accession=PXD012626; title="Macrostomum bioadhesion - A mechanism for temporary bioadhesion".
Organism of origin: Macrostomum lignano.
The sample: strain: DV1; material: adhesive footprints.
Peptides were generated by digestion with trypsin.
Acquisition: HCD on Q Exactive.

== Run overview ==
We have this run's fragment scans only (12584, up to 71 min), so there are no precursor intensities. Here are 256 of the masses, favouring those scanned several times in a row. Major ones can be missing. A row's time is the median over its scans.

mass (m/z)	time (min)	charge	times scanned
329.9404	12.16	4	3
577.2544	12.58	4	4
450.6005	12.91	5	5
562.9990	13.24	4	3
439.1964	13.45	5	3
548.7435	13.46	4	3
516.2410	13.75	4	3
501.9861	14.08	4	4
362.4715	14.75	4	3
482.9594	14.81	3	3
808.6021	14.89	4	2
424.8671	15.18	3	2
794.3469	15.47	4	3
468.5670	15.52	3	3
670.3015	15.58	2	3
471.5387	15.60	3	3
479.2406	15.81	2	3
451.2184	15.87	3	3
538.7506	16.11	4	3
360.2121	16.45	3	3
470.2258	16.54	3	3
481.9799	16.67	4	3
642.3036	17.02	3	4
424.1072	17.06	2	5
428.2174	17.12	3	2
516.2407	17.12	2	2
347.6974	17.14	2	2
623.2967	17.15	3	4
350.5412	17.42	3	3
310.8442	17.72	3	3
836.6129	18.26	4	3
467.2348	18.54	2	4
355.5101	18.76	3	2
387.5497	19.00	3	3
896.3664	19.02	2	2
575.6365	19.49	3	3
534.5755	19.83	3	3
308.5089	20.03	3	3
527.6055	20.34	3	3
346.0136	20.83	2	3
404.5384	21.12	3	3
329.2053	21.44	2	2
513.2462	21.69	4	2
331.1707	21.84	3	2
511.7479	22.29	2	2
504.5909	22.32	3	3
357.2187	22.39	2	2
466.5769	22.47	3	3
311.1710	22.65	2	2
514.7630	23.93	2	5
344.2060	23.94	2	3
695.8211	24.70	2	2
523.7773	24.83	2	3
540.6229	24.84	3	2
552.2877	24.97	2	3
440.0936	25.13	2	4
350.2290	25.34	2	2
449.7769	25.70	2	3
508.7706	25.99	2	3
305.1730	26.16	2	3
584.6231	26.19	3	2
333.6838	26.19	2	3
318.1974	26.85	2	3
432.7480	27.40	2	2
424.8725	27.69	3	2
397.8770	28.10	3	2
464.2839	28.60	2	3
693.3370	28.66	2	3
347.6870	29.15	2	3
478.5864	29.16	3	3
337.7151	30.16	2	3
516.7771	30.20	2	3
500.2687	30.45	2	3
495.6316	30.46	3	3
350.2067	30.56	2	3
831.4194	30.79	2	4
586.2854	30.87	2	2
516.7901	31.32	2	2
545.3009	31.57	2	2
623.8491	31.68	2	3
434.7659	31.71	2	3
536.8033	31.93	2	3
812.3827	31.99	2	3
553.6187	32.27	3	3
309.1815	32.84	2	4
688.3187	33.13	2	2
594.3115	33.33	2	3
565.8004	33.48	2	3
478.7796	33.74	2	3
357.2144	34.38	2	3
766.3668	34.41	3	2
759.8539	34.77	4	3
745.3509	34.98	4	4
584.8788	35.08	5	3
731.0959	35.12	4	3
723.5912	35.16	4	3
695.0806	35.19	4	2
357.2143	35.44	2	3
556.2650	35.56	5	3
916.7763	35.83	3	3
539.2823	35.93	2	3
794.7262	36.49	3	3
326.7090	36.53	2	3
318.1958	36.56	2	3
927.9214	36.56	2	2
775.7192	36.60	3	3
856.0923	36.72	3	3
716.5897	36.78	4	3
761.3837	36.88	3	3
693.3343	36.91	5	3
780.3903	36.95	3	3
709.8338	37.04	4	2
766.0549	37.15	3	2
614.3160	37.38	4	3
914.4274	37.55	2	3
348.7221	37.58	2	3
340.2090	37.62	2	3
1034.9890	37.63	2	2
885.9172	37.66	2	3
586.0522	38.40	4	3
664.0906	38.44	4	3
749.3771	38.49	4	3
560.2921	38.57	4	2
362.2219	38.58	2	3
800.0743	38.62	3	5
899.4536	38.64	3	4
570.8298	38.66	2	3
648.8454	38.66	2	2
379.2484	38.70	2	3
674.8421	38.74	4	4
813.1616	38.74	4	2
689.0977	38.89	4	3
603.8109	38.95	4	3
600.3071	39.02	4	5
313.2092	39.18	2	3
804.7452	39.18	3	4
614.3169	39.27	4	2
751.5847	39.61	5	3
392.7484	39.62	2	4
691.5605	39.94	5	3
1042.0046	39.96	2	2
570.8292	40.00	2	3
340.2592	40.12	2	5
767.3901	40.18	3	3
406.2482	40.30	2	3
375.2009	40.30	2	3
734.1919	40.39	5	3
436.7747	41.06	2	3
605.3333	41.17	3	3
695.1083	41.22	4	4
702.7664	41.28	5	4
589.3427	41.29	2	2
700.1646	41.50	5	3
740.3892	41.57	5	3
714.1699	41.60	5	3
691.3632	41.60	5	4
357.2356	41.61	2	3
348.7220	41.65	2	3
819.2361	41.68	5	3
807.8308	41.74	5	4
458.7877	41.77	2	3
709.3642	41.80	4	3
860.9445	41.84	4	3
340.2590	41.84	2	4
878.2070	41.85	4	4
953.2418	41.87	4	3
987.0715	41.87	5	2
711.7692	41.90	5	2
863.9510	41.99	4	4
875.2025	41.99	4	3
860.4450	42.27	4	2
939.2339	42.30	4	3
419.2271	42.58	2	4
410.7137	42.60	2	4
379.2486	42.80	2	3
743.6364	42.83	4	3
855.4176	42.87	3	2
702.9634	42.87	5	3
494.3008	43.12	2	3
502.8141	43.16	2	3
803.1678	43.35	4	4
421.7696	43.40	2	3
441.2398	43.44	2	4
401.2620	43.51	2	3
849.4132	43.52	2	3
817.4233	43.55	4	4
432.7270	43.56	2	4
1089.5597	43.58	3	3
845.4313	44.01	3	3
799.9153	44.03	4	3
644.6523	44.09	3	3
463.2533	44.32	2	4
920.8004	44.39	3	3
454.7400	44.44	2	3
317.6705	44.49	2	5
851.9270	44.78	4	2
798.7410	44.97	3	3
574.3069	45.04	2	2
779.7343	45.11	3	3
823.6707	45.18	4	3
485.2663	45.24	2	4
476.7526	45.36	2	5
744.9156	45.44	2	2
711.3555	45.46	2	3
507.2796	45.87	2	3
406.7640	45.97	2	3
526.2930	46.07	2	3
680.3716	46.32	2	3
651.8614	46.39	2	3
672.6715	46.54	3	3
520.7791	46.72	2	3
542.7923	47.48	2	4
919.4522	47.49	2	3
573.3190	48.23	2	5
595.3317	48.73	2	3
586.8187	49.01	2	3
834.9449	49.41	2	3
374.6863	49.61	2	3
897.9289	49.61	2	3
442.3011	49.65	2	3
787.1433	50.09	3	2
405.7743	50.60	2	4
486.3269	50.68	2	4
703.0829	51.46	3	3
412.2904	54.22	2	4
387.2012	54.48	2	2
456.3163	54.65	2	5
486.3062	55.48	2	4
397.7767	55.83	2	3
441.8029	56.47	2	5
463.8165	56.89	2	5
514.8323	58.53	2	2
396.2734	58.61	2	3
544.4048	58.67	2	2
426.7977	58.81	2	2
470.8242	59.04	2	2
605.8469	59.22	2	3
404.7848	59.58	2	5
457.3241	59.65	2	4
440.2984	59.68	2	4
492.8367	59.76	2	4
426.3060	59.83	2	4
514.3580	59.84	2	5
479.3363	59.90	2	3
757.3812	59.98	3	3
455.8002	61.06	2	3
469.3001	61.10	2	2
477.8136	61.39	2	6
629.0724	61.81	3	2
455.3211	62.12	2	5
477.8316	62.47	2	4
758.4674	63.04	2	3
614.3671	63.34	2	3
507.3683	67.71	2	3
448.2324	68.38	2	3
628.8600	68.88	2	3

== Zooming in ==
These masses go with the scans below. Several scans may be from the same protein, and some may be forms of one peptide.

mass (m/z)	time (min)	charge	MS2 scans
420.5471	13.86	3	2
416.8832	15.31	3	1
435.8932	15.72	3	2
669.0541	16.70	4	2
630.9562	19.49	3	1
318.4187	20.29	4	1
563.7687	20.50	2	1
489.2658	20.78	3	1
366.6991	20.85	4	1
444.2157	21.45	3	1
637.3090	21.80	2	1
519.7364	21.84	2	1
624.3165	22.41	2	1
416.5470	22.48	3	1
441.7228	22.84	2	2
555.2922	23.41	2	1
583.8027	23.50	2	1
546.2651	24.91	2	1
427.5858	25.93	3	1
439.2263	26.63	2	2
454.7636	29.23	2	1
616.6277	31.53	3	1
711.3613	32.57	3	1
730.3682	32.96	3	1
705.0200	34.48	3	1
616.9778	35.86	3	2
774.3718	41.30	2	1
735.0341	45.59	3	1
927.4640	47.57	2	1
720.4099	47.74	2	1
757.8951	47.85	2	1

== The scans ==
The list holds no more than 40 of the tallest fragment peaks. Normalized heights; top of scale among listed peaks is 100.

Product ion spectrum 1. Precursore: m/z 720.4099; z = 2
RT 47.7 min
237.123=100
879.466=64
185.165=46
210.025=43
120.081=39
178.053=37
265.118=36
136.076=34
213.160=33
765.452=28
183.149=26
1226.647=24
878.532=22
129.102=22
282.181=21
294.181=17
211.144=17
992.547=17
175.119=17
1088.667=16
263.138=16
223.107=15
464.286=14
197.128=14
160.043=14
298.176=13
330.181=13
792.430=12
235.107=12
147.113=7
Putative IDs: {"TYSPLLSTIGIFK": "high, 99%"}
Assignments:
237.123=100 a2
879.466=64 unknown
185.165=46 unknown
210.025=43 unknown
120.081=39 F immonium
178.053=37 unknown
265.118=36 b2
136.076=34 Y immonium
213.160=33 unknown
765.452=28 y7
183.149=26 unknown
1226.647=24 unknown
878.532=22 y8
129.102=22 y1-H2O
282.181=21 unknown
294.181=17 y2
211.144=17 unknown
992.547=17 unknown
175.119=17 unknown
1088.667=16 y10
263.138=16 unknown
223.107=15 unknown
464.286=14 y4
197.128=14 unknown
160.043=14 unknown
298.176=13 SPL internal
330.181=13 unknown
792.430=12 unknown
235.107=12 unknown
147.113=7 y1

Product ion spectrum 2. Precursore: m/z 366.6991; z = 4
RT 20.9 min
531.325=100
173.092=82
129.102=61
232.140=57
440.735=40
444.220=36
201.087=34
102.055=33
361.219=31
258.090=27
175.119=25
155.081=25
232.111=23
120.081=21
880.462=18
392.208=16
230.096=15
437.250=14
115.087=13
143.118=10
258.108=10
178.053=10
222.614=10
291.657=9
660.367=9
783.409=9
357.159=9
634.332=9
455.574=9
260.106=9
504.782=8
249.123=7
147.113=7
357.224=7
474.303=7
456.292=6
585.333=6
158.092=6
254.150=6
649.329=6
Putative IDs: {"VPC(cam)VKPPNKPDGR": "high, 99%"}
Assignments:
531.325=100 unknown
173.092=82 unknown
129.102=61 unknown
232.140=57 y2
440.735=40 y8^2+
444.220=36 y4
201.087=34 unknown
102.055=33 unknown
361.219=31 unknown
258.090=27 unknown
175.119=25 y1
155.081=25 unknown
232.111=23 unknown
120.081=21 unknown
880.462=18 y8
392.208=16 y7^2+
230.096=15 unknown
437.250=14 KPPN internal
115.087=13 unknown
143.118=10 unknown
258.108=10 unknown
178.053=10 unknown
222.614=10 y4^2+
291.657=9 unknown
660.367=9 unknown
783.409=9 y7
357.159=9 b3
634.332=9 y11^2+
455.574=9 y12^3+
260.106=9 unknown
504.782=8 y9^2+
249.123=7 unknown
147.113=7 unknown
357.224=7 unknown
474.303=7 unknown
456.292=6 unknown
585.333=6 unknown
158.092=6 y1-NH3
254.150=6 unknown
649.329=6 PPNKPD internal

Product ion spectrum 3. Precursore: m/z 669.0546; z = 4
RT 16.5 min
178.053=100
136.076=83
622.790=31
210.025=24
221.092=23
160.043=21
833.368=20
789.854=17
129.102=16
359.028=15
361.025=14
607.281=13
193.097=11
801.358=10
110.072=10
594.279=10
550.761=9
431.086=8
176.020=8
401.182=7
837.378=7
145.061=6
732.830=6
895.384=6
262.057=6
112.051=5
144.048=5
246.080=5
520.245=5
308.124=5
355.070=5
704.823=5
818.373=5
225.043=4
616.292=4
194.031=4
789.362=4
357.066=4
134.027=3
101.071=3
Putative IDs: {"YGSGGGSKGGSISGGGYGSGGGKH(cam)SSGGGSR": "low, 40%", "something unlisted": "low, 60%"}
Assignments:
178.053=100 unknown
136.076=83 Y immonium
622.790=31 y14^2+
210.025=24 unknown
221.092=23 b2
160.043=21 unknown
833.368=20 y19^2+
789.854=17 y18^2+
129.102=16 unknown
359.028=15 unknown
361.025=14 unknown
607.281=13 y7
193.097=11 a2
801.358=10 y8
110.072=10 H immonium
594.279=10 y13^2+
550.761=9 y12^2+
431.086=8 unknown
176.020=8 unknown
401.182=7 y8^2+
837.378=7 y30^3+
145.061=6 GS internal
732.830=6 y16^2+
895.384=6 b11
262.057=6 unknown
112.051=5 unknown
144.048=5 unknown
246.080=5 unknown
520.245=5 y6
308.124=5 b3
355.070=5 unknown
704.823=5 unknown
818.373=5 y29^3+
225.043=4 unknown
616.292=4 unknown
194.031=4 unknown
789.362=4 y28^3+
357.066=4 unknown
134.027=3 unknown
101.071=3 unknown

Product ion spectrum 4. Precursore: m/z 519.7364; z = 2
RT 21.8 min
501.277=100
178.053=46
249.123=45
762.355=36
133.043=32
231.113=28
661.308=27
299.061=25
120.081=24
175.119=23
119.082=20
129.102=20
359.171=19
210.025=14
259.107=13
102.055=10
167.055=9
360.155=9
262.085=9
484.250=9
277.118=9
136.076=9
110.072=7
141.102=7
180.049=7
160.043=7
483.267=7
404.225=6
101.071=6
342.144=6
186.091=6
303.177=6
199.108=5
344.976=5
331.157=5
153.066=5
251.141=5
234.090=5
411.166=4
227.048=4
Putative IDs: {"EFTC(cam)PTQR": "high, 99%"}
Assignments:
501.277=100 y4
178.053=46 unknown
249.123=45 a2
762.355=36 y6
133.043=32 C(cam) immonium
231.113=28 unknown
661.308=27 y5
299.061=25 unknown
120.081=24 F immonium
175.119=23 y1
119.082=20 unknown
129.102=20 unknown
359.171=19 unknown
210.025=14 unknown
259.107=13 b2-H2O
102.055=10 a1
167.055=9 unknown
360.155=9 b3-H2O
262.085=9 TC(cam) internal
484.250=9 y4-NH3
277.118=9 b2
136.076=9 unknown
110.072=7 unknown
141.102=7 unknown
180.049=7 unknown
160.043=7 unknown
483.267=7 y4-H2O
404.225=6 y3
101.071=6 Q immonium
342.144=6 unknown
186.091=6 unknown
303.177=6 y2
199.108=5 PT internal
344.976=5 unknown
331.157=5 y5^2+
153.066=5 unknown
251.141=5 y4^2+
234.090=5 TC(cam)-CO internal
411.166=4 unknown
227.048=4 unknown

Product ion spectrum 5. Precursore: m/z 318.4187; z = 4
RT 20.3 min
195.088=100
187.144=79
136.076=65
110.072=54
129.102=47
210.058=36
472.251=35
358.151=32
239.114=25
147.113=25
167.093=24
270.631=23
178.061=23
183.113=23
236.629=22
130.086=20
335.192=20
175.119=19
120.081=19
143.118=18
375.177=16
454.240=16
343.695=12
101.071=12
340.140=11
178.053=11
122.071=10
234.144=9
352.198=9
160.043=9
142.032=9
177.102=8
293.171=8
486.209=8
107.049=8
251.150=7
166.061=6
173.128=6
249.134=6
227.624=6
Putative IDs: {"GHYQVTIHTSK": "high, 99%"}
Assignments:
195.088=100 b2
187.144=79 unknown
136.076=65 Y immonium
110.072=54 H immonium
129.102=47 y1-H2O
210.058=36 unknown
472.251=35 y4
358.151=32 b3
239.114=25 HT internal
147.113=25 y1
167.093=24 a2
270.631=23 unknown
178.061=23 unknown
183.113=23 unknown
236.629=22 y4^2+
130.086=20 y1-NH3
335.192=20 y3
175.119=19 unknown
120.081=19 unknown
143.118=18 unknown
375.177=16 unknown
454.240=16 y4-H2O
343.695=12 y6^2+
101.071=12 Q immonium
340.140=11 b3-H2O
178.053=11 unknown
122.071=10 unknown
234.144=9 y2
352.198=9 TIH internal
160.043=9 unknown
142.032=9 unknown
177.102=8 unknown
293.171=8 y5^2+
486.209=8 b4
107.049=8 unknown
251.150=7 IH internal
166.061=6 unknown
173.128=6 unknown
249.134=6 unknown
227.624=6 y4-H2O^2+

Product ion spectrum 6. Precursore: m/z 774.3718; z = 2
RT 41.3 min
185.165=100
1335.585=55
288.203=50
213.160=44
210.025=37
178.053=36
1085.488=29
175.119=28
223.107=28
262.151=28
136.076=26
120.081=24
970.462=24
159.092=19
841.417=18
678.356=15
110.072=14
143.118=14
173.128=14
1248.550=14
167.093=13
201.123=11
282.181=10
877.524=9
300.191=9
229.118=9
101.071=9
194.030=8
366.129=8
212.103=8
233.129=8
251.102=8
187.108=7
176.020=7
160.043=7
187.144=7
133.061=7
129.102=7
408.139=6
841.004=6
Putative IDs: {"LVSYDEYFQDLR": "high, 99%"}
Assignments:
185.165=100 a2
1335.585=55 y10
288.203=50 y2
213.160=44 b2
210.025=37 unknown
178.053=36 unknown
1085.488=29 y8
175.119=28 y1
223.107=28 SY-CO internal
262.151=28 unknown
136.076=26 Y immonium
120.081=24 F immonium
970.462=24 y7
159.092=19 unknown
841.417=18 y6
678.356=15 y5
110.072=14 unknown
143.118=14 unknown
173.128=14 unknown
1248.550=14 y9
167.093=13 unknown
201.123=11 DL-CO internal
282.181=10 b3-H2O
877.524=9 unknown
300.191=9 b3
229.118=9 DL internal
101.071=9 Q immonium
194.030=8 unknown
366.129=8 SYD internal
212.103=8 unknown
233.129=8 unknown
251.102=8 SY internal
187.108=7 VS internal
176.020=7 unknown
160.043=7 unknown
187.144=7 unknown
133.061=7 unknown
129.102=7 unknown
408.139=6 YDE internal
841.004=6 unknown

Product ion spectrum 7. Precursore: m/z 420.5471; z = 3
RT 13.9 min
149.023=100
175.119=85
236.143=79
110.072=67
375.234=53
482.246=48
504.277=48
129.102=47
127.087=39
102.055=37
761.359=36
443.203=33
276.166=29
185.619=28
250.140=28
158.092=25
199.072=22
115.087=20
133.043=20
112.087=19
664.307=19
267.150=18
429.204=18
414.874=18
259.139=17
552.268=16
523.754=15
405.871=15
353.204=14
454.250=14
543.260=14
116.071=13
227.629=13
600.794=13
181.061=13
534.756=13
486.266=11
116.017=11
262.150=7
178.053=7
Putative IDs: {"(cam)-RREPC(cam)EVTR": "medium, 75%", "something unlisted": "very low, 25%"}
Assignments:
149.023=100 unknown
175.119=85 y1
236.143=79 unknown
110.072=67 unknown
375.234=53 y3
482.246=48 b3-NH3
504.277=48 y4
129.102=47 unknown
127.087=39 unknown
102.055=37 E immonium
761.359=36 y6
443.203=33 b6^2+
276.166=29 y2
185.619=28 b2^2+
250.140=28 b3^2+
158.092=25 y1-NH3
199.072=22 unknown
115.087=20 unknown
133.043=20 C(cam) immonium
112.087=19 R-NH3 immonium
664.307=19 y5
267.150=18 unknown
429.204=18 unknown
414.874=18 p-NH3^3+
259.139=17 y2-NH3
552.268=16 unknown
523.754=15 y8^2+
405.871=15 unknown
353.204=14 b2-NH3
454.250=14 unknown
543.260=14 b8^2+
116.071=13 unknown
227.629=13 unknown
600.794=13 unknown
181.061=13 unknown
534.756=13 unknown
486.266=11 y4-H2O
116.017=11 unknown
262.150=7 unknown
178.053=7 unknown

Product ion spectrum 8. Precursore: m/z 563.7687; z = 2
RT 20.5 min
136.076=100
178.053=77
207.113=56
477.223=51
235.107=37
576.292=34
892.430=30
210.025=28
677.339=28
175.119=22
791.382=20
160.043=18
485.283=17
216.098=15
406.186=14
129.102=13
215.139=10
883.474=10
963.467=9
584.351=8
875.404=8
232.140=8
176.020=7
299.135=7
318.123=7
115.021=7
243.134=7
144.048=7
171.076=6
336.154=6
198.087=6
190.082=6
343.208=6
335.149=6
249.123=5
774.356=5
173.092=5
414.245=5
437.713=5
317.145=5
Putative IDs: {"YATNTVAAC(cam)R": "high, 99%"}
Assignments:
136.076=100 Y immonium
178.053=77 unknown
207.113=56 a2
477.223=51 y4
235.107=37 b2
576.292=34 y5
892.430=30 y8
210.025=28 unknown
677.339=28 y6
175.119=22 y1
791.382=20 y7
160.043=18 unknown
485.283=17 unknown
216.098=15 TN internal
406.186=14 y3
129.102=13 unknown
215.139=10 unknown
883.474=10 unknown
963.467=9 y9
584.351=8 unknown
875.404=8 y8-NH3
232.140=8 unknown
176.020=7 unknown
299.135=7 TNT-H2O internal
318.123=7 y2-NH3
115.021=7 unknown
243.134=7 unknown
144.048=7 unknown
171.076=6 unknown
336.154=6 b3
198.087=6 TN-H2O internal
190.082=6 unknown
343.208=6 unknown
335.149=6 y2
249.123=5 unknown
774.356=5 y7-NH3
173.092=5 AT internal
414.245=5 unknown
437.713=5 y8-H2O^2+
317.145=5 TNT internal

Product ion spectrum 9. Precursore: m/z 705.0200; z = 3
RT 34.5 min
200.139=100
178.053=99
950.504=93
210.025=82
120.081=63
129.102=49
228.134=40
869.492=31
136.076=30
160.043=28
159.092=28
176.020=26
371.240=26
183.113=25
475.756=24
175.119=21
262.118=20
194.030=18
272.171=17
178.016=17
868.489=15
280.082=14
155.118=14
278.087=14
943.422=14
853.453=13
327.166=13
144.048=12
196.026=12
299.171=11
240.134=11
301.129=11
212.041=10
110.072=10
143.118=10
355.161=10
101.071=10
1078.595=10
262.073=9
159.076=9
Putative IDs: {"NLADGTWNYKPPQAADVPR": "fairly high, 90%"}
Assignments:
200.139=100 a2
178.053=99 unknown
950.504=93 y9
210.025=82 unknown
120.081=63 unknown
129.102=49 unknown
228.134=40 b2
869.492=31 unknown
136.076=30 Y immonium
160.043=28 unknown
159.092=28 W immonium
176.020=26 unknown
371.240=26 y3
183.113=25 unknown
475.756=24 y9^2+
175.119=21 y1
262.118=20 unknown
194.030=18 unknown
272.171=17 y2
178.016=17 unknown
868.489=15 unknown
280.082=14 unknown
155.118=14 unknown
278.087=14 unknown
943.422=14 unknown
853.453=13 y8
327.166=13 unknown
144.048=12 unknown
196.026=12 unknown
299.171=11 b3
240.134=11 unknown
301.129=11 unknown
212.041=10 unknown
110.072=10 unknown
143.118=10 unknown
355.161=10 unknown
101.071=10 Q immonium
1078.595=10 y10
262.073=9 unknown
159.076=9 unknown

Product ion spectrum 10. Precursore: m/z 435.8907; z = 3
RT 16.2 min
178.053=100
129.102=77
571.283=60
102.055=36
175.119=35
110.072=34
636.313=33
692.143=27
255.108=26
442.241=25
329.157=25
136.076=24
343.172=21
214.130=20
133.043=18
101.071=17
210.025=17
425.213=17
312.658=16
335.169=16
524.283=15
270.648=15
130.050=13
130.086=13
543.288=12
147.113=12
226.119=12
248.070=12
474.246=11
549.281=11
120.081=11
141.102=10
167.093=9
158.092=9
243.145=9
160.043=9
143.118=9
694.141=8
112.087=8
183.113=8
Putative IDs: {"(cam)-DRIEVSC(cam)NKK": "low, 60%", "D(cam)RIEVSC(cam)NKK": "very low, 5%", "something unlisted": "very low, 35%"}
The peaks do not settle the modification site.
Assignments, taking the likeliest candidate:
178.053=100 unknown
129.102=77 y1-H2O
571.283=60 b4
102.055=36 E immonium
175.119=35 unknown
110.072=34 unknown
636.313=33 y5
692.143=27 unknown
255.108=26 unknown
442.241=25 b3
329.157=25 b2
136.076=24 unknown
343.172=21 unknown
214.130=20 unknown
133.043=18 C(cam) immonium
101.071=17 unknown
210.025=17 unknown
425.213=17 b3-NH3
312.658=16 unknown
335.169=16 unknown
524.283=15 unknown
270.648=15 unknown
130.050=13 unknown
130.086=13 y1-NH3
543.288=12 a4
147.113=12 y1
226.119=12 unknown
248.070=12 unknown
474.246=11 unknown
549.281=11 y4
120.081=11 unknown
141.102=10 unknown
167.093=9 unknown
158.092=9 unknown
243.145=9 unknown
160.043=9 unknown
143.118=9 unknown
694.141=8 unknown
112.087=8 R-NH3 immonium
183.113=8 unknown

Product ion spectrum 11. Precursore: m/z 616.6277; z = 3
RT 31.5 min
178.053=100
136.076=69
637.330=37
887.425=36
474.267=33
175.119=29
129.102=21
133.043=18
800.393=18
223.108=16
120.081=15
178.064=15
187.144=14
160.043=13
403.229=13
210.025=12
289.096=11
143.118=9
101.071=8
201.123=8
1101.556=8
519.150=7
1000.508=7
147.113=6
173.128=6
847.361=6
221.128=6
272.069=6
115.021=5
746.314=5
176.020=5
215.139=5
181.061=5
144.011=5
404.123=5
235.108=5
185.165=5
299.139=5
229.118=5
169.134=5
Putative IDs: {"C(cam)QDDKVTISYYAVER at M+1": "high, 99%"}
Assignments:
178.053=100 unknown
136.076=69 Y immonium
637.330=37 y5
887.425=36 y7
474.267=33 y4
175.119=29 y1
129.102=21 unknown
133.043=18 a1
800.393=18 y6
223.108=16 unknown
120.081=15 unknown
178.064=15 unknown
187.144=14 TI-CO internal
160.043=13 unknown
403.229=13 y3
210.025=12 unknown
289.096=11 b2
143.118=9 unknown
101.071=8 Q immonium
201.123=8 VT internal
1101.556=8 y9
519.150=7 b4
1000.508=7 y8
147.113=6 unknown
173.128=6 VT-CO internal
847.361=6 b7
221.128=6 unknown
272.069=6 b2-NH3
115.021=5 unknown
746.314=5 b6
176.020=5 unknown
215.139=5 TI internal
181.061=5 unknown
144.011=5 unknown
404.123=5 b3
235.108=5 YA internal
185.165=5 unknown
299.139=5 unknown
229.118=5 VE internal
169.134=5 unknown

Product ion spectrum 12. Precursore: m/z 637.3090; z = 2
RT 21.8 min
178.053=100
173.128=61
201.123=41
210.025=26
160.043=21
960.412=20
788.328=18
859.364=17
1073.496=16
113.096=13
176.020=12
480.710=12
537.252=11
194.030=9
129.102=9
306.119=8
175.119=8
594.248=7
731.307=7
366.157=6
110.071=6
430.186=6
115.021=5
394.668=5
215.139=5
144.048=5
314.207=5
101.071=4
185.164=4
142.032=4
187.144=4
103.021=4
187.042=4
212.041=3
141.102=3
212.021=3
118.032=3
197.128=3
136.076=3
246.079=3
Putative IDs: {"TVLTAGHC(cam)VC(cam)R": "high, 99%"}
Assignments:
178.053=100 unknown
173.128=61 a2
201.123=41 b2
210.025=26 unknown
160.043=21 unknown
960.412=20 y8
788.328=18 y6
859.364=17 y7
1073.496=16 y9
113.096=13 unknown
176.020=12 unknown
480.710=12 y8^2+
537.252=11 y9^2+
194.030=9 unknown
129.102=9 unknown
306.119=8 unknown
175.119=8 y1
594.248=7 y4
731.307=7 y5
366.157=6 y5^2+
110.071=6 H immonium
430.186=6 y7^2+
115.021=5 unknown
394.668=5 y6^2+
215.139=5 LT internal
144.048=5 unknown
314.207=5 b3
101.071=4 unknown
185.164=4 unknown
142.032=4 unknown
187.144=4 LT-CO internal
103.021=4 unknown
187.042=4 unknown
212.041=3 unknown
141.102=3 unknown
212.021=3 unknown
118.032=3 unknown
197.128=3 LT-H2O internal
136.076=3 unknown
246.079=3 unknown

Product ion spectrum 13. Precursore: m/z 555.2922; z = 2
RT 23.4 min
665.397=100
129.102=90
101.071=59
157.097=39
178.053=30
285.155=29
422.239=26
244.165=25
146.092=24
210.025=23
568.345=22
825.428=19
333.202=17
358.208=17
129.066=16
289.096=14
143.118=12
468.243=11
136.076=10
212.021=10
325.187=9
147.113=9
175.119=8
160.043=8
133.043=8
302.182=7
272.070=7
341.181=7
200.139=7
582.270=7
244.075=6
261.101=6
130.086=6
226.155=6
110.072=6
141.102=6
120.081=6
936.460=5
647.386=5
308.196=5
Putative IDs: {"GVQC(cam)PPINPK": "high, 99%"}
Assignments:
665.397=100 y6
129.102=90 a2
101.071=59 Q immonium
157.097=39 b2
178.053=30 unknown
285.155=29 b3
422.239=26 PPIN internal
244.165=25 y2
146.092=24 unknown
210.025=23 unknown
568.345=22 y5
825.428=19 y7
333.202=17 y6^2+
358.208=17 y3
129.066=16 unknown
289.096=14 QC(cam) internal
143.118=12 unknown
468.243=11 unknown
136.076=10 unknown
212.021=10 unknown
325.187=9 PIN internal
147.113=9 y1
175.119=8 unknown
160.043=8 unknown
133.043=8 C(cam) immonium
302.182=7 unknown
272.070=7 unknown
341.181=7 y3-NH3
200.139=7 unknown
582.270=7 unknown
244.075=6 unknown
261.101=6 QC(cam)-CO internal
130.086=6 y1-NH3
226.155=6 y2-H2O
110.072=6 unknown
141.102=6 unknown
120.081=6 unknown
936.460=5 y8-NH3
647.386=5 unknown
308.196=5 PPI internal

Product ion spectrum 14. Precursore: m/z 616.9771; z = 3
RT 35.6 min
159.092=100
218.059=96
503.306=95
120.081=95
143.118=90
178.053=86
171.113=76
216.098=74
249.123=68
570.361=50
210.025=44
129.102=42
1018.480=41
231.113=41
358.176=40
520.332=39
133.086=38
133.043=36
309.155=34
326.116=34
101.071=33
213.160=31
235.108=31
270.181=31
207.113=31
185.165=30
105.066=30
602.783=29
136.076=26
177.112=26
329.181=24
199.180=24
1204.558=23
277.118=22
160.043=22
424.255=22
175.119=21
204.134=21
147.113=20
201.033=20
Putative IDs: {"EFVAVVWC(cam)QC(cam)PPTKK": "fairly high, 90%"}
Assignments:
159.092=100 W immonium
218.059=96 unknown
503.306=95 unknown
120.081=95 F immonium
143.118=90 unknown
178.053=86 unknown
171.113=76 unknown
216.098=74 unknown
249.123=68 a2
570.361=50 y5
210.025=44 unknown
129.102=42 y1-H2O
1018.480=41 y8
231.113=41 unknown
358.176=40 b3-H2O
520.332=39 unknown
133.086=38 unknown
133.043=36 C(cam) immonium
309.155=34 unknown
326.116=34 unknown
101.071=33 Q immonium
213.160=31 unknown
235.108=31 unknown
270.181=31 VAV internal
207.113=31 unknown
185.165=30 unknown
105.066=30 unknown
602.783=29 y9^2+
136.076=26 unknown
177.112=26 unknown
329.181=24 unknown
199.180=24 unknown
1204.558=23 y9
277.118=22 b2
160.043=22 unknown
424.255=22 PPTK internal
175.119=21 unknown
204.134=21 unknown
147.113=20 y1
201.033=20 unknown

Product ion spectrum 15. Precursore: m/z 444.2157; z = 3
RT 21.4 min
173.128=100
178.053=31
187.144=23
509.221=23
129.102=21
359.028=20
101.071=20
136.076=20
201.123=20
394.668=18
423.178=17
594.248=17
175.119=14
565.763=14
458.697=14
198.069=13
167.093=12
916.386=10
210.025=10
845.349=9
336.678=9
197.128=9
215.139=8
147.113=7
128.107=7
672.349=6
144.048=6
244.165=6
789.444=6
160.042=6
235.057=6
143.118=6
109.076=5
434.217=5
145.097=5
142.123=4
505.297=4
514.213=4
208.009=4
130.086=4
Compared with scan 12, this peptide measures about 57.02 Da heavier. Recurring here: that scan's b2, y1 and y4. Moved by the same mass, divided by the ion's charge: scan 12's y5^2+ to 394.668, y6 to 845.349, y6^2+ to 423.178, y7 to 916.386, y7^2+ to 458.697.
Putative IDs: {"TVLTAGH(cam)C(cam)VC(cam)R": "fairly high, 90%"}
Assignments:
173.128=100 a2
178.053=31 unknown
187.144=23 LT-CO internal
509.221=23 y8^2+
129.102=21 unknown
359.028=20 unknown
101.071=20 unknown
136.076=20 unknown
201.123=20 b2
394.668=18 y5^2+
423.178=17 y6^2+
594.248=17 y4
175.119=14 y1
565.763=14 y9^2+
458.697=14 y7^2+
198.069=13 unknown
167.093=12 unknown
916.386=10 y7
210.025=10 unknown
845.349=9 y6
336.678=9 unknown
197.128=9 LT-H2O internal
215.139=8 LT internal
147.113=7 unknown
128.107=7 unknown
672.349=6 unknown
144.048=6 unknown
244.165=6 unknown
789.444=6 unknown
160.042=6 unknown
235.057=6 unknown
143.118=6 unknown
109.076=5 unknown
434.217=5 y3
145.097=5 unknown
142.123=4 unknown
505.297=4 unknown
514.213=4 unknown
208.009=4 unknown
130.086=4 unknown

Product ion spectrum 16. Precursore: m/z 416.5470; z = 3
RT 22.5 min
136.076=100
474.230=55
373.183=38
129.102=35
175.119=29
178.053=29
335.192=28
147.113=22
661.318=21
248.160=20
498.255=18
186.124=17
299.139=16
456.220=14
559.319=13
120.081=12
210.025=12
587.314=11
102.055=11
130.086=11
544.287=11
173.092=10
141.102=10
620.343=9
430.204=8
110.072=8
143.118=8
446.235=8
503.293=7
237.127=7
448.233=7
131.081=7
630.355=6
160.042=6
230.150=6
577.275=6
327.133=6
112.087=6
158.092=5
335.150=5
Putative IDs: {"RTDTIYYSTK": "high, 99%"}
Assignments:
136.076=100 Y immonium
474.230=55 b4
373.183=38 b3
129.102=35 y1-H2O
175.119=29 unknown
178.053=29 unknown
335.192=28 y3
147.113=22 y1
661.318=21 y5
248.160=20 y2
498.255=18 y4
186.124=17 unknown
299.139=16 YY-CO internal
456.220=14 b4-H2O
559.319=13 a5
120.081=12 unknown
210.025=12 unknown
587.314=11 b5
102.055=11 unknown
130.086=11 y1-NH3
544.287=11 unknown
173.092=10 unknown
141.102=10 unknown
620.343=9 unknown
430.204=8 unknown
110.072=8 unknown
143.118=8 unknown
446.235=8 a4
503.293=7 unknown
237.127=7 unknown
448.233=7 unknown
131.081=7 unknown
630.355=6 unknown
160.042=6 unknown
230.150=6 y2-H2O
577.275=6 unknown
327.133=6 YY internal
112.087=6 R-NH3 immonium
158.092=5 unknown
335.150=5 unknown

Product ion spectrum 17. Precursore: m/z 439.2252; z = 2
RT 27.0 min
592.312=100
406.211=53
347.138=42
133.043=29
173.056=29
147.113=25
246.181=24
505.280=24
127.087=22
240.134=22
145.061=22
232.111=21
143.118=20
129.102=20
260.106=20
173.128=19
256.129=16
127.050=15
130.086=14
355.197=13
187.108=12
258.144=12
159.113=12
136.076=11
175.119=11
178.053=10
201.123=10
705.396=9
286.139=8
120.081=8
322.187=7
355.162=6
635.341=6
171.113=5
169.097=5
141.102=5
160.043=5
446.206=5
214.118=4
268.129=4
Putative IDs: {"DGLSVC(cam)VK": "high, 99%"}
Assignments:
592.312=100 y5
406.211=53 y3
347.138=42 SVC(cam) internal
133.043=29 C(cam) immonium
173.056=29 b2
147.113=25 y1
246.181=24 y2
505.280=24 y4
127.087=22 unknown
240.134=22 unknown
145.061=22 a2
232.111=21 VC(cam)-CO internal
143.118=20 GL-CO internal
129.102=20 y1-H2O
260.106=20 VC(cam) internal
173.128=19 LS-CO internal
256.129=16 unknown
127.050=15 unknown
130.086=14 y1-NH3
355.197=13 unknown
187.108=12 SV internal
258.144=12 a3
159.113=12 SV-CO internal
136.076=11 unknown
175.119=11 unknown
178.053=10 unknown
201.123=10 LS internal
705.396=9 y6
286.139=8 b3
120.081=8 unknown
322.187=7 unknown
355.162=6 b4-H2O
635.341=6 unknown
171.113=5 GL internal
169.097=5 SV-H2O internal
141.102=5 unknown
160.043=5 unknown
446.206=5 SVC(cam)V internal
214.118=4 unknown
268.129=4 b3-H2O

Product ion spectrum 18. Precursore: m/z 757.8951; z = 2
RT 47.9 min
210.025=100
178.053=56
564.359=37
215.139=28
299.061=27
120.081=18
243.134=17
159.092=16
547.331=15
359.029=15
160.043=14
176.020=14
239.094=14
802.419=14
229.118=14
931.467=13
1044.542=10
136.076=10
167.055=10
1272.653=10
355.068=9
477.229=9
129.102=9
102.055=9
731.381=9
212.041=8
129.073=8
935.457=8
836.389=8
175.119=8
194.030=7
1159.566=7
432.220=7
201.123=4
Putative IDs: {"EILDLEAWIQER": "high, 99%"}
Assignments:
210.025=100 unknown
178.053=56 unknown
564.359=37 unknown
215.139=28 a2
299.061=27 unknown
120.081=18 unknown
243.134=17 b2
159.092=16 W immonium
547.331=15 unknown
359.029=15 unknown
160.043=14 unknown
176.020=14 unknown
239.094=14 unknown
802.419=14 y6
229.118=14 unknown
931.467=13 y7
1044.542=10 y8
136.076=10 unknown
167.055=10 unknown
1272.653=10 y10
355.068=9 unknown
477.229=9 unknown
129.102=9 unknown
102.055=9 a1
731.381=9 y5
212.041=8 unknown
129.073=8 unknown
935.457=8 unknown
836.389=8 unknown
175.119=8 y1
194.030=7 unknown
1159.566=7 y9
432.220=7 y3
201.123=4 unknown

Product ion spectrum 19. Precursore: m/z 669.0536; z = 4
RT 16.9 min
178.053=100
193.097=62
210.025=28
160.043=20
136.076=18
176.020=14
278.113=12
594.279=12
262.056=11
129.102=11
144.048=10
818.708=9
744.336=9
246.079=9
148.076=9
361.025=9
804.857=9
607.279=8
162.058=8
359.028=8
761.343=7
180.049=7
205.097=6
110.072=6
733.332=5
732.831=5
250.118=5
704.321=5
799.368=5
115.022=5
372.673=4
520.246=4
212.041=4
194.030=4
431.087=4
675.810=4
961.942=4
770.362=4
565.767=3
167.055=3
Putative IDs: {"(cam)-YGSGGGSKGGSISGGGYGSGGGKHSSGGGSR": "very low, 35%", "something unlisted": "medium, 65%"}
Assignments:
178.053=100 unknown
193.097=62 a1
210.025=28 unknown
160.043=20 unknown
136.076=18 Y immonium
176.020=14 unknown
278.113=12 b2
594.279=12 y14^2+
262.056=11 unknown
129.102=11 unknown
144.048=10 unknown
818.708=9 unknown
744.336=9 y8
246.079=9 unknown
148.076=9 unknown
361.025=9 unknown
804.857=9 y19^2+
607.279=8 y7
162.058=8 unknown
359.028=8 unknown
761.343=7 y18^2+
180.049=7 unknown
205.097=6 unknown
110.072=6 H immonium
733.332=5 b8-H2O
732.831=5 y17^2+
250.118=5 a2
704.321=5 y16^2+
799.368=5 y29^3+
115.022=5 unknown
372.673=4 y8^2+
520.246=4 y6
212.041=4 unknown
194.030=4 unknown
431.087=4 unknown
675.810=4 y15^2+
961.942=4 y23^2+
770.362=4 y28^3+
565.767=3 y13^2+
167.055=3 unknown

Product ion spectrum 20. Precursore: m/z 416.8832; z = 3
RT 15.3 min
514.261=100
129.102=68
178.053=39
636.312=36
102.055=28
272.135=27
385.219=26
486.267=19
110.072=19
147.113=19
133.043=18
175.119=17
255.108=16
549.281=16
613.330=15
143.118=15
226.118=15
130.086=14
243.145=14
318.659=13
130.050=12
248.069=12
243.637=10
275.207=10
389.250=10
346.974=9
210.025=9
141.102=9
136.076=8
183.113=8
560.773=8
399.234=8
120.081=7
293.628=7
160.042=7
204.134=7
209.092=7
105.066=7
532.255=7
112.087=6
Putative IDs: {"DRIEVSC(cam)NKK": "high, 99%"}
Assignments:
514.261=100 b4
129.102=68 y1-H2O
178.053=39 unknown
636.312=36 y5
102.055=28 E immonium
272.135=27 b2
385.219=26 b3
486.267=19 a4
110.072=19 unknown
147.113=19 y1
133.043=18 C(cam) immonium
175.119=17 unknown
255.108=16 b2-NH3
549.281=16 y4
613.330=15 b5
143.118=15 unknown
226.118=15 unknown
130.086=14 y1-NH3
243.145=14 NK internal
318.659=13 y5^2+
130.050=12 unknown
248.069=12 SC(cam) internal
243.637=10 unknown
275.207=10 y2
389.250=10 y3
346.974=9 unknown
210.025=9 unknown
141.102=9 unknown
136.076=8 unknown
183.113=8 unknown
560.773=8 unknown
399.234=8 RIE internal
120.081=7 unknown
293.628=7 unknown
160.042=7 unknown
204.134=7 unknown
209.092=7 unknown
105.066=7 unknown
532.255=7 y4-NH3
112.087=6 R-NH3 immonium

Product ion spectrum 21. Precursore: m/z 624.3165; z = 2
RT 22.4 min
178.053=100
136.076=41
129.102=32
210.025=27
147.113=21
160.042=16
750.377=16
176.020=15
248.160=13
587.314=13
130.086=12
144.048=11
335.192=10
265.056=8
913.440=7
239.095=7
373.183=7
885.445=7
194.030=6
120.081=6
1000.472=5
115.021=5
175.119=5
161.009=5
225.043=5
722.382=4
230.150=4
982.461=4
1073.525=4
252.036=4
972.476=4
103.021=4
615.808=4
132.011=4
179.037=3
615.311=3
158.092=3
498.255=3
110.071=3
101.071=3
The same neutral mass as scan 16, in a different charge state and at about the same time. Recurring here: that scan's b3, b5, y1, y2, y3 and y4.
Putative IDs: {"RTDTIYYSTK": "high, 99%"}
Assignments:
178.053=100 unknown
136.076=41 Y immonium
129.102=32 y1-H2O
210.025=27 unknown
147.113=21 y1
160.042=16 unknown
750.377=16 b6
176.020=15 unknown
248.160=13 y2
587.314=13 b5
130.086=12 y1-NH3
144.048=11 unknown
335.192=10 y3
265.056=8 unknown
913.440=7 b7
239.095=7 unknown
373.183=7 b3
885.445=7 a7
194.030=6 unknown
120.081=6 unknown
1000.472=5 b8
115.021=5 unknown
175.119=5 unknown
161.009=5 unknown
225.043=5 unknown
722.382=4 a6
230.150=4 y2-H2O
982.461=4 b8-H2O
1073.525=4 unknown
252.036=4 unknown
972.476=4 a8
103.021=4 unknown
615.808=4 p-NH3^2+
132.011=4 unknown
179.037=3 unknown
615.311=3 p-H2O^2+
158.092=3 unknown
498.255=3 y4
110.071=3 unknown
101.071=3 unknown

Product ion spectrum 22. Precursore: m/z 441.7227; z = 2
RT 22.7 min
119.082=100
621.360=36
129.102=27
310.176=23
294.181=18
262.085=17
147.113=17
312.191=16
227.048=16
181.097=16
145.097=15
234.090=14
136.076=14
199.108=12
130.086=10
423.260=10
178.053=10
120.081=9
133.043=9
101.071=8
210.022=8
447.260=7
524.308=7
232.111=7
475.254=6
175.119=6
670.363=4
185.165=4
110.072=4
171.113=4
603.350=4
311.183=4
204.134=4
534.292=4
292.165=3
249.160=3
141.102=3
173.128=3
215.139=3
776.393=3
Putative IDs: none found

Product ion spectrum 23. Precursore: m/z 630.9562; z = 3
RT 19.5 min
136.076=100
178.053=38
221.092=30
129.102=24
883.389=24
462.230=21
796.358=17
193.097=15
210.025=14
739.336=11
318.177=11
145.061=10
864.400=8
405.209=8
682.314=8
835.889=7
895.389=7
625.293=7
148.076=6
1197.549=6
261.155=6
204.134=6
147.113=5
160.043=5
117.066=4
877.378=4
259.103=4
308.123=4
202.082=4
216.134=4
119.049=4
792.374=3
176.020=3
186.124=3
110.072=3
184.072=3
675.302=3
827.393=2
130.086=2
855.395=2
Putative IDs: {"YGSGGGSKGGSISGGGYGSGGGK": "high, 99%"}
Assignments:
136.076=100 Y immonium
178.053=38 unknown
221.092=30 b2
129.102=24 y1-H2O
883.389=24 y11
462.230=21 y6
796.358=17 y10
193.097=15 a2
210.025=14 unknown
739.336=11 y9
318.177=11 y4
145.061=10 GS internal
864.400=8 y22^2+
405.209=8 y5
682.314=8 y8
835.889=7 y21^2+
895.389=7 b11
625.293=7 y7
148.076=6 unknown
1197.549=6 y15
261.155=6 y3
204.134=6 y2
147.113=5 y1
160.043=5 unknown
117.066=4 GS-CO internal
877.378=4 b11-H2O
259.103=4 GSGG internal
308.123=4 b3
202.082=4 GSG internal
216.134=4 SK internal
119.049=4 unknown
792.374=3 y20^2+
176.020=3 unknown
186.124=3 y2-H2O
110.072=3 unknown
184.072=3 GSG-H2O internal
675.302=3 unknown
827.393=2 unknown
130.086=2 y1-NH3
855.395=2 y22-H2O^2+

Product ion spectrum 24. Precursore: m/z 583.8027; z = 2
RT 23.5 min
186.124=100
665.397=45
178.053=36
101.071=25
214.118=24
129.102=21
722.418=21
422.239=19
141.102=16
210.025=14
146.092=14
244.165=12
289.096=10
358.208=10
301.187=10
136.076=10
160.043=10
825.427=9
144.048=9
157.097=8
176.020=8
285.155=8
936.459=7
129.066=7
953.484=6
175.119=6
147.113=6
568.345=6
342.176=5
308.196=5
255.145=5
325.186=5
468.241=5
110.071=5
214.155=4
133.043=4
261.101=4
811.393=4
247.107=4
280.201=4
Compared with scan 13, the neutral mass is about 57.02 Da heavier. The peaks in common include that scan's y1, y2, y3, y5, y6 and y7. Shifted by that mass: that scan's b2 to 214.118, b3 to 342.176.
Putative IDs: {"(cam)-GVQC(cam)PPINPK": "medium, 65%", "something unlisted": "very low, 35%"}
Assignments:
186.124=100 a2
665.397=45 y6
178.053=36 unknown
101.071=25 Q immonium
214.118=24 b2
129.102=21 y1-H2O
722.418=21 unknown
422.239=19 PPIN internal
141.102=16 unknown
210.025=14 unknown
146.092=14 unknown
244.165=12 y2
289.096=10 QC(cam) internal
358.208=10 y3
301.187=10 unknown
136.076=10 unknown
160.043=10 unknown
825.427=9 y7
144.048=9 unknown
157.097=8 unknown
176.020=8 unknown
285.155=8 unknown
936.459=7 y8-NH3
129.066=7 unknown
953.484=6 y8
175.119=6 unknown
147.113=6 y1
568.345=6 y5
342.176=5 b3
308.196=5 PPI internal
255.145=5 unknown
325.186=5 PIN internal
468.241=5 unknown
110.071=5 unknown
214.155=4 unknown
133.043=4 C(cam) immonium
261.101=4 QC(cam)-CO internal
811.393=4 unknown
247.107=4 unknown
280.201=4 unknown

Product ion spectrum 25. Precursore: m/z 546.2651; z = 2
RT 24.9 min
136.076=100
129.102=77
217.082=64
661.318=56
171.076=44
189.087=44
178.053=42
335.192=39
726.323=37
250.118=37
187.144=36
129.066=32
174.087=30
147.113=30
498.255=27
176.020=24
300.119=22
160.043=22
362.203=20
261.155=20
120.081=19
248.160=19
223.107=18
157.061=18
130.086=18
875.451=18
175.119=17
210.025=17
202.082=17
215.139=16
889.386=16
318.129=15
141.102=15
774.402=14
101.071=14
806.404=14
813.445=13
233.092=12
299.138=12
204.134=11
Relative to scan 21, this peptide measures about 156.10 Da lighter. Shared peaks include that scan's y1, y2, y3 and y4. Moved by the same mass: that scan's b3 to 217.082 (b2 here).
Putative IDs: {"TDTIYYSTK": "high, 99%"}
Assignments:
136.076=100 Y immonium
129.102=77 y1-H2O
217.082=64 b2
661.318=56 y5
171.076=44 unknown
189.087=44 a2
178.053=42 unknown
335.192=39 y3
726.323=37 unknown
250.118=37 unknown
187.144=36 TI-CO internal
129.066=32 unknown
174.087=30 unknown
147.113=30 y1
498.255=27 y4
176.020=24 unknown
300.119=22 b3-H2O
160.043=22 unknown
362.203=20 unknown
261.155=20 unknown
120.081=19 unknown
248.160=19 y2
223.107=18 unknown
157.061=18 unknown
130.086=18 y1-NH3
875.451=18 y7
175.119=17 unknown
210.025=17 unknown
202.082=17 unknown
215.139=16 TI internal
889.386=16 unknown
318.129=15 b3
141.102=15 unknown
774.402=14 y6
101.071=14 unknown
806.404=14 unknown
813.445=13 unknown
233.092=12 unknown
299.138=12 unknown
204.134=11 unknown
Apparently also in the isolation window: NSYGC(cam)FTGGK [z=2] - 202.082 [b2], 204.134 [y2], 261.155 [y3], 362.203 [y4], 726.323 [y7], 889.386 [y8]

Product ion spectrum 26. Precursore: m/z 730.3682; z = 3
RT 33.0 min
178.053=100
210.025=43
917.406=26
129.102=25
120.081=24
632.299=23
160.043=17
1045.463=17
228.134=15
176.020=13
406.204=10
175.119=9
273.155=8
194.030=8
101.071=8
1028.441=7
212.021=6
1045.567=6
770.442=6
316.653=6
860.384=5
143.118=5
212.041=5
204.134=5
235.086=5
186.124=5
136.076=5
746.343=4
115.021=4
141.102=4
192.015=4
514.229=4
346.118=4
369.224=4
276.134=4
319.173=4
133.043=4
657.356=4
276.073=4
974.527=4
Putative IDs: {"(cam)-SKPTSVLFGAVQGNNPESGSR": "medium, 65%", "SK(cam)PTSVLFGAVQGNNPESGSR": "very low, 10%", "something unlisted": "very low, 25%"}
The peaks do not settle the modification site.
Assignments, taking the likeliest candidate:
178.053=100 unknown
210.025=43 unknown
917.406=26 y9
129.102=25 unknown
120.081=24 F immonium
632.299=23 y6
160.043=17 unknown
1045.463=17 y10
228.134=15 GAV internal
176.020=13 unknown
406.204=10 y4
175.119=9 y1
273.155=8 b2
194.030=8 unknown
101.071=8 Q immonium
1028.441=7 y10-NH3
212.021=6 unknown
1045.567=6 b10
770.442=6 b7
316.653=6 y6^2+
860.384=5 y8
143.118=5 unknown
212.041=5 unknown
204.134=5 unknown
235.086=5 unknown
186.124=5 unknown
136.076=5 unknown
746.343=4 y7
115.021=4 unknown
141.102=4 unknown
192.015=4 unknown
514.229=4 y10-H2O^2+
346.118=4 unknown
369.224=4 unknown
276.134=4 FGA internal
319.173=4 y3
133.043=4 unknown
657.356=4 b6
276.073=4 unknown
974.527=4 b9

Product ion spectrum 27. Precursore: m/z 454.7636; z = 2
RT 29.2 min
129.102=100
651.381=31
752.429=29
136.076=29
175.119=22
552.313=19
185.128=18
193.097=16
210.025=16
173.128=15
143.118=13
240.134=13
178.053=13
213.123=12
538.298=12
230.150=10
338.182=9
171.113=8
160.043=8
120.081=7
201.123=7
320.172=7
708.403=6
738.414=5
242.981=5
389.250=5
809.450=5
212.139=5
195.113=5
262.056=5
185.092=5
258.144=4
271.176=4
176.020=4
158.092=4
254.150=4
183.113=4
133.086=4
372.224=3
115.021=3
Putative IDs: {"(cam)-VTVYTLR": "medium, 70%", "something unlisted": "very low, 30%"}
Assignments:
129.102=100 a1
651.381=31 y5
752.429=29 y6
136.076=29 Y immonium
175.119=22 y1
552.313=19 y4
185.128=18 unknown
193.097=16 unknown
210.025=16 unknown
173.128=15 TV-CO internal
143.118=13 unknown
240.134=13 b2-H2O
178.053=13 unknown
213.123=12 unknown
538.298=12 unknown
230.150=10 a2
338.182=9 unknown
171.113=8 unknown
160.043=8 unknown
120.081=7 unknown
201.123=7 TV internal
320.172=7 unknown
708.403=6 unknown
738.414=5 unknown
242.981=5 unknown
389.250=5 y3
809.450=5 unknown
212.139=5 unknown
195.113=5 unknown
262.056=5 unknown
185.092=5 unknown
258.144=4 b2
271.176=4 y2-NH3
176.020=4 unknown
158.092=4 y1-NH3
254.150=4 unknown
183.113=4 TV-H2O internal
133.086=4 unknown
372.224=3 y3-NH3
115.021=3 unknown

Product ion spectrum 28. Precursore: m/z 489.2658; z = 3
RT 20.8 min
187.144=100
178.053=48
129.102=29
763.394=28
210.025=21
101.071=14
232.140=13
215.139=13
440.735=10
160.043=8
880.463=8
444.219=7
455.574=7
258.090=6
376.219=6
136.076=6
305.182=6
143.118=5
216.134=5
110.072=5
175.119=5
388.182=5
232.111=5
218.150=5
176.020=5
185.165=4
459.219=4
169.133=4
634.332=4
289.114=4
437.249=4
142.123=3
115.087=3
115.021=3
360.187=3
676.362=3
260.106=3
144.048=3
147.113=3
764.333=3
Putative IDs: {"VPC(cam)VKPPNKPDGR at M+2": "fairly high, 85%", "something unlisted": "very low, 15%"}
Assignments:
187.144=100 unknown
178.053=48 unknown
129.102=29 unknown
763.394=28 unknown
210.025=21 unknown
101.071=14 unknown
232.140=13 y2
215.139=13 unknown
440.735=10 y8^2+
160.043=8 unknown
880.463=8 y8
444.219=7 y4
455.574=7 y12^3+
258.090=6 unknown
376.219=6 unknown
136.076=6 unknown
305.182=6 unknown
143.118=5 unknown
216.134=5 unknown
110.072=5 unknown
175.119=5 y1
388.182=5 unknown
232.111=5 unknown
218.150=5 unknown
176.020=5 unknown
185.165=4 unknown
459.219=4 unknown
169.133=4 a2
634.332=4 y11^2+
289.114=4 unknown
437.249=4 unknown
142.123=3 unknown
115.087=3 unknown
115.021=3 unknown
360.187=3 unknown
676.362=3 unknown
260.106=3 unknown
144.048=3 unknown
147.113=3 unknown
764.333=3 unknown

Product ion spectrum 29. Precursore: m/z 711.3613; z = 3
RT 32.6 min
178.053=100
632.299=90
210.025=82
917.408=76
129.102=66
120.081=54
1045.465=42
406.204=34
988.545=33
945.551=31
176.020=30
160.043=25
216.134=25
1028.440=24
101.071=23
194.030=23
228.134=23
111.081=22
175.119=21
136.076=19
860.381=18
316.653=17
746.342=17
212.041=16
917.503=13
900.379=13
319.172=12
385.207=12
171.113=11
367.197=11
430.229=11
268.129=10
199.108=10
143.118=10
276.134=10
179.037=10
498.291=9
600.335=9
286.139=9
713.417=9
Putative IDs: {"SKPTSVLFGAVQGNNPESGSR": "high, 99%"}
Assignments:
178.053=100 unknown
632.299=90 y6
210.025=82 unknown
917.408=76 y9
129.102=66 unknown
120.081=54 F immonium
1045.465=42 y10
406.204=34 y4
988.545=33 b10
945.551=31 unknown
176.020=30 unknown
160.043=25 unknown
216.134=25 b2
1028.440=24 y10-NH3
101.071=23 Q immonium
194.030=23 unknown
228.134=23 VQ internal
111.081=22 unknown
175.119=21 y1
136.076=19 unknown
860.381=18 y8
316.653=17 y6^2+
746.342=17 y7
212.041=16 unknown
917.503=13 b9
900.379=13 y9-NH3
319.172=12 y3
385.207=12 PTSV internal
171.113=11 AV internal
367.197=11 unknown
430.229=11 unknown
268.129=10 y5^2+
199.108=10 b2-NH3
143.118=10 AV-CO internal
276.134=10 FGA internal
179.037=10 unknown
498.291=9 PTSVL internal
600.335=9 b6
286.139=9 PTS internal
713.417=9 b7

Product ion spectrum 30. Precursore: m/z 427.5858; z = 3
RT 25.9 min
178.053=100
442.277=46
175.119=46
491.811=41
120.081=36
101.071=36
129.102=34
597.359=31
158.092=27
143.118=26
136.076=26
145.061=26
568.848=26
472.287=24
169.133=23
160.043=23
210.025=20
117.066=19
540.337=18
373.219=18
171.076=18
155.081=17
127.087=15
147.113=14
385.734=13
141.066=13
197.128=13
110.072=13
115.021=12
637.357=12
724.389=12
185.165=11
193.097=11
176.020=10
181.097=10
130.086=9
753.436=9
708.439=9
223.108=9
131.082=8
Putative IDs: {"SGGPVLTRPLQR": "high, 99%"}
Assignments:
178.053=100 unknown
442.277=46 y7^2+
175.119=46 y1
491.811=41 y8^2+
120.081=36 unknown
101.071=36 Q immonium
129.102=34 unknown
597.359=31 y11^2+
158.092=27 y1-NH3
143.118=26 unknown
136.076=26 unknown
145.061=26 b2
568.848=26 y10^2+
472.287=24 unknown
169.133=23 unknown
160.043=23 unknown
210.025=20 unknown
117.066=19 a2
540.337=18 y9^2+
373.219=18 unknown
171.076=18 unknown
155.081=17 unknown
127.087=15 unknown
147.113=14 unknown
385.734=13 y6^2+
141.066=13 unknown
197.128=13 unknown
110.072=13 unknown
115.021=12 unknown
637.357=12 unknown
724.389=12 unknown
185.165=11 unknown
193.097=11 unknown
176.020=10 unknown
181.097=10 unknown
130.086=9 unknown
753.436=9 y6-NH3
708.439=9 unknown
223.108=9 unknown
131.082=8 unknown

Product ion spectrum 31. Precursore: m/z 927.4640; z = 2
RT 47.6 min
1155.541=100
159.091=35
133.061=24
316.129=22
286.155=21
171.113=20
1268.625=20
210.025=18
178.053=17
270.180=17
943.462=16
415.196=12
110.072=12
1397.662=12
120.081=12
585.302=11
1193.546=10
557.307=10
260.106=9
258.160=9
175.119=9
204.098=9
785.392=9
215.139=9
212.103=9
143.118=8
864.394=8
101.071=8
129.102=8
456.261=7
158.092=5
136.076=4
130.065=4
Putative IDs: {"GIVWELPDSAFAASSFR at M+1": "high, 99%"}
Assignments:
1155.541=100 y11
159.091=35 W immonium
133.061=24 unknown
316.129=22 WE internal
286.155=21 VW internal
171.113=20 b2
1268.625=20 y12
210.025=18 unknown
178.053=17 unknown
270.180=17 b3
943.462=16 y9
415.196=12 VWE internal
110.072=12 unknown
1397.662=12 y13
120.081=12 F immonium
585.302=11 b5
1193.546=10 unknown
557.307=10 a5
260.106=9 unknown
258.160=9 VW-CO internal
175.119=9 y1
204.098=9 unknown
785.392=9 y7
215.139=9 unknown
212.103=9 unknown
143.118=8 a2
864.394=8 unknown
101.071=8 unknown
129.102=8 unknown
456.261=7 b4
158.092=5 y1-NH3
136.076=4 unknown
130.065=4 unknown

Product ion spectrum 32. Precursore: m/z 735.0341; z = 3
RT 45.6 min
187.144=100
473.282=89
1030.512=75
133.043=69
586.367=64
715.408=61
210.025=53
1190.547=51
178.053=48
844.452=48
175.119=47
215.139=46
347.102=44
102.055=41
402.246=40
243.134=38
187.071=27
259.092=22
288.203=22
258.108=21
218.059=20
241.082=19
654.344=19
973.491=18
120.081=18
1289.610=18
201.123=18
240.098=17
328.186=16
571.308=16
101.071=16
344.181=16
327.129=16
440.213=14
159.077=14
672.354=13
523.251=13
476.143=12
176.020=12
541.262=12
Putative IDs: {"TIEQSLLEVC(cam)GEEELANLR": "high, 99%"}
Assignments:
187.144=100 a2
473.282=89 y4
1030.512=75 y9
133.043=69 C(cam) immonium
586.367=64 y5
715.408=61 y6
210.025=53 unknown
1190.547=51 y10
178.053=48 unknown
844.452=48 y7
175.119=47 y1
215.139=46 b2
347.102=44 C(cam)GE internal
102.055=41 E immonium
402.246=40 y3
243.134=38 IE internal
187.071=27 GE internal
259.092=22 EE internal
288.203=22 y2
258.108=21 EQ internal
218.059=20 C(cam)G internal
241.082=19 EE-H2O internal
654.344=19 b6-H2O
973.491=18 y8
120.081=18 unknown
1289.610=18 y11
201.123=18 SL internal
240.098=17 EQ-H2O internal
328.186=16 unknown
571.308=16 unknown
101.071=16 Q immonium
344.181=16 b3
327.129=16 unknown
440.213=14 unknown
159.077=14 GE-CO internal
672.354=13 b6
523.251=13 unknown
476.143=12 C(cam)GEE internal
176.020=12 unknown
541.262=12 b5-H2O

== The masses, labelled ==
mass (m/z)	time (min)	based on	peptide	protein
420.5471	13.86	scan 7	(cam)-RREPC(cam)EVTR (uncertain)	VWFD domain-containing protein (A0A267H9D8), if the peptide is right
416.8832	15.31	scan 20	DRIEVSC(cam)NKK	VWFD domain-containing protein (A0A267H9D8)
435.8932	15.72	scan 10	(cam)-DRIEVSC(cam)NKK (uncertain)	VWFD domain-containing protein (A0A267H9D8), if the peptide is right
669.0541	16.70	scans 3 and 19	YGSGGGSKGGSISGGGYGSGGGKH(cam)SSGGGSR (only a guess)	KRT2 of Homo sapiens (or a close relative), a contaminant, if the peptide is right
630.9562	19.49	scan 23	YGSGGGSKGGSISGGGYGSGGGK	KRT2 of Homo sapiens (or a close relative), a contaminant
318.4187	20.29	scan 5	GHYQVTIHTSK	VWFD domain-containing protein (A0A267H9D8)
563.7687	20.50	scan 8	YATNTVAAC(cam)R	Peptidase S1 domain-containing protein (A0A1I8J6X0)
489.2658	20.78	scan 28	VPC(cam)VKPPNKPDGR at M+2	VWFD domain-containing protein (A0A267H9D8)
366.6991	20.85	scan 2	VPC(cam)VKPPNKPDGR	VWFD domain-containing protein (A0A267H9D8)
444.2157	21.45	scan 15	TVLTAGH(cam)C(cam)VC(cam)R	Peptidase S1 domain-containing protein (A0A1I8J6X0)
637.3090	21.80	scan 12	TVLTAGHC(cam)VC(cam)R	Peptidase S1 domain-containing protein (A0A1I8J6X0)
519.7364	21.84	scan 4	EFTC(cam)PTQR	VWFD domain-containing protein (A0A267H9D8)
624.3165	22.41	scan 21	RTDTIYYSTK	VWFD domain-containing protein (A0A267H9D8)
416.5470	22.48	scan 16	RTDTIYYSTK	VWFD domain-containing protein (A0A267H9D8)
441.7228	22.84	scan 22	unknown	-
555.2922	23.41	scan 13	GVQC(cam)PPINPK	VWFD domain-containing protein (A0A267H9D8)
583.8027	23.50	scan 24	(cam)-GVQC(cam)PPINPK (uncertain)	VWFD domain-containing protein (A0A267H9D8), if the peptide is right
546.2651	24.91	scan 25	TDTIYYSTK	VWFD domain-containing protein (A0A267H9D8)
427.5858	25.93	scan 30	SGGPVLTRPLQR	FAD-binding PCMH-type domain-containing protein (A0A1I8GWF4)
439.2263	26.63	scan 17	DGLSVC(cam)VK	VWFD domain-containing protein (A0A267H9D8)
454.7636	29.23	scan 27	(cam)-VTVYTLR (uncertain)	VWFD domain-containing protein (A0A267H9D8), if the peptide is right
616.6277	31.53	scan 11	C(cam)QDDKVTISYYAVER at M+1	VWFD domain-containing protein (A0A267H9D8)
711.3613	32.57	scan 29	SKPTSVLFGAVQGNNPESGSR	Peptidase S1 domain-containing protein (A0A1I8J6X0)
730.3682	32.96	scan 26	(cam)-SKPTSVLFGAVQGNNPESGSR (uncertain)	Peptidase S1 domain-containing protein (A0A1I8J6X0), if the peptide is right
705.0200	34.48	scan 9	NLADGTWNYKPPQAADVPR	FAD-binding PCMH-type domain-containing protein (A0A1I8GWF4)
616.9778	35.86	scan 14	EFVAVVWC(cam)QC(cam)PPTKK	VWFD domain-containing protein (A0A267H9D8)
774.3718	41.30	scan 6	LVSYDEYFQDLR	Uncharacterized protein (A0A267G731)
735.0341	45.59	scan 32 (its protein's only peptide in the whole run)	TIEQSLLEVC(cam)GEEELANLR	Radial spoke head protein 3 homolog (A0A1I8HW35) (rests on one peptide)
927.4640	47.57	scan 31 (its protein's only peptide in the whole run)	GIVWELPDSAFAASSFR at M+1	SCO-spondin (A0A267FV83) (rests on one peptide)
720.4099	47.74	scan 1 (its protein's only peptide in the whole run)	TYSPLLSTIGIFK	SCO-spondin (A0A267FV83) (rests on one peptide)
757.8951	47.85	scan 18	EILDLEAWIQER	Spectrin beta chain (A0A267FG89)

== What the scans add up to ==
- Scans 1 and 31: 2 peptides of SCO-spondin (BOX15_Mlig012146g1, A0A267FV83). These scans cover residues 1694-1710 and 5177-5189 of its 5273 residues.
- Scans 2, 4, 5, 11, 13, 14, 16, 17, 20, 21, 25 and 28: 10 peptides of VWFD domain-containing protein (BOX15_Mlig026472g1, A0A267H9D8). These scans cover residues 1271-1288, 1360-1367, 1489-1499, 1635-1644, 1680-1694, 1806-1815, 1849-1863 and 1899-1911 of its 3797 residues. Scans 7, 10, 24 and 27 may belong here too.
- Scans 8, 12, 15 and 29: 3 peptides of Peptidase S1 domain-containing protein (A0A1I8J6X0). These scans cover residues 51-82 and 157-166 of its 231 residues. Scan 26 may belong here too.
- Scans 9 and 30: 2 peptides of FAD-binding PCMH-type domain-containing protein (A0A1I8GWF4). These scans cover residues 513-524 and 1187-1205 of its 1288 residues.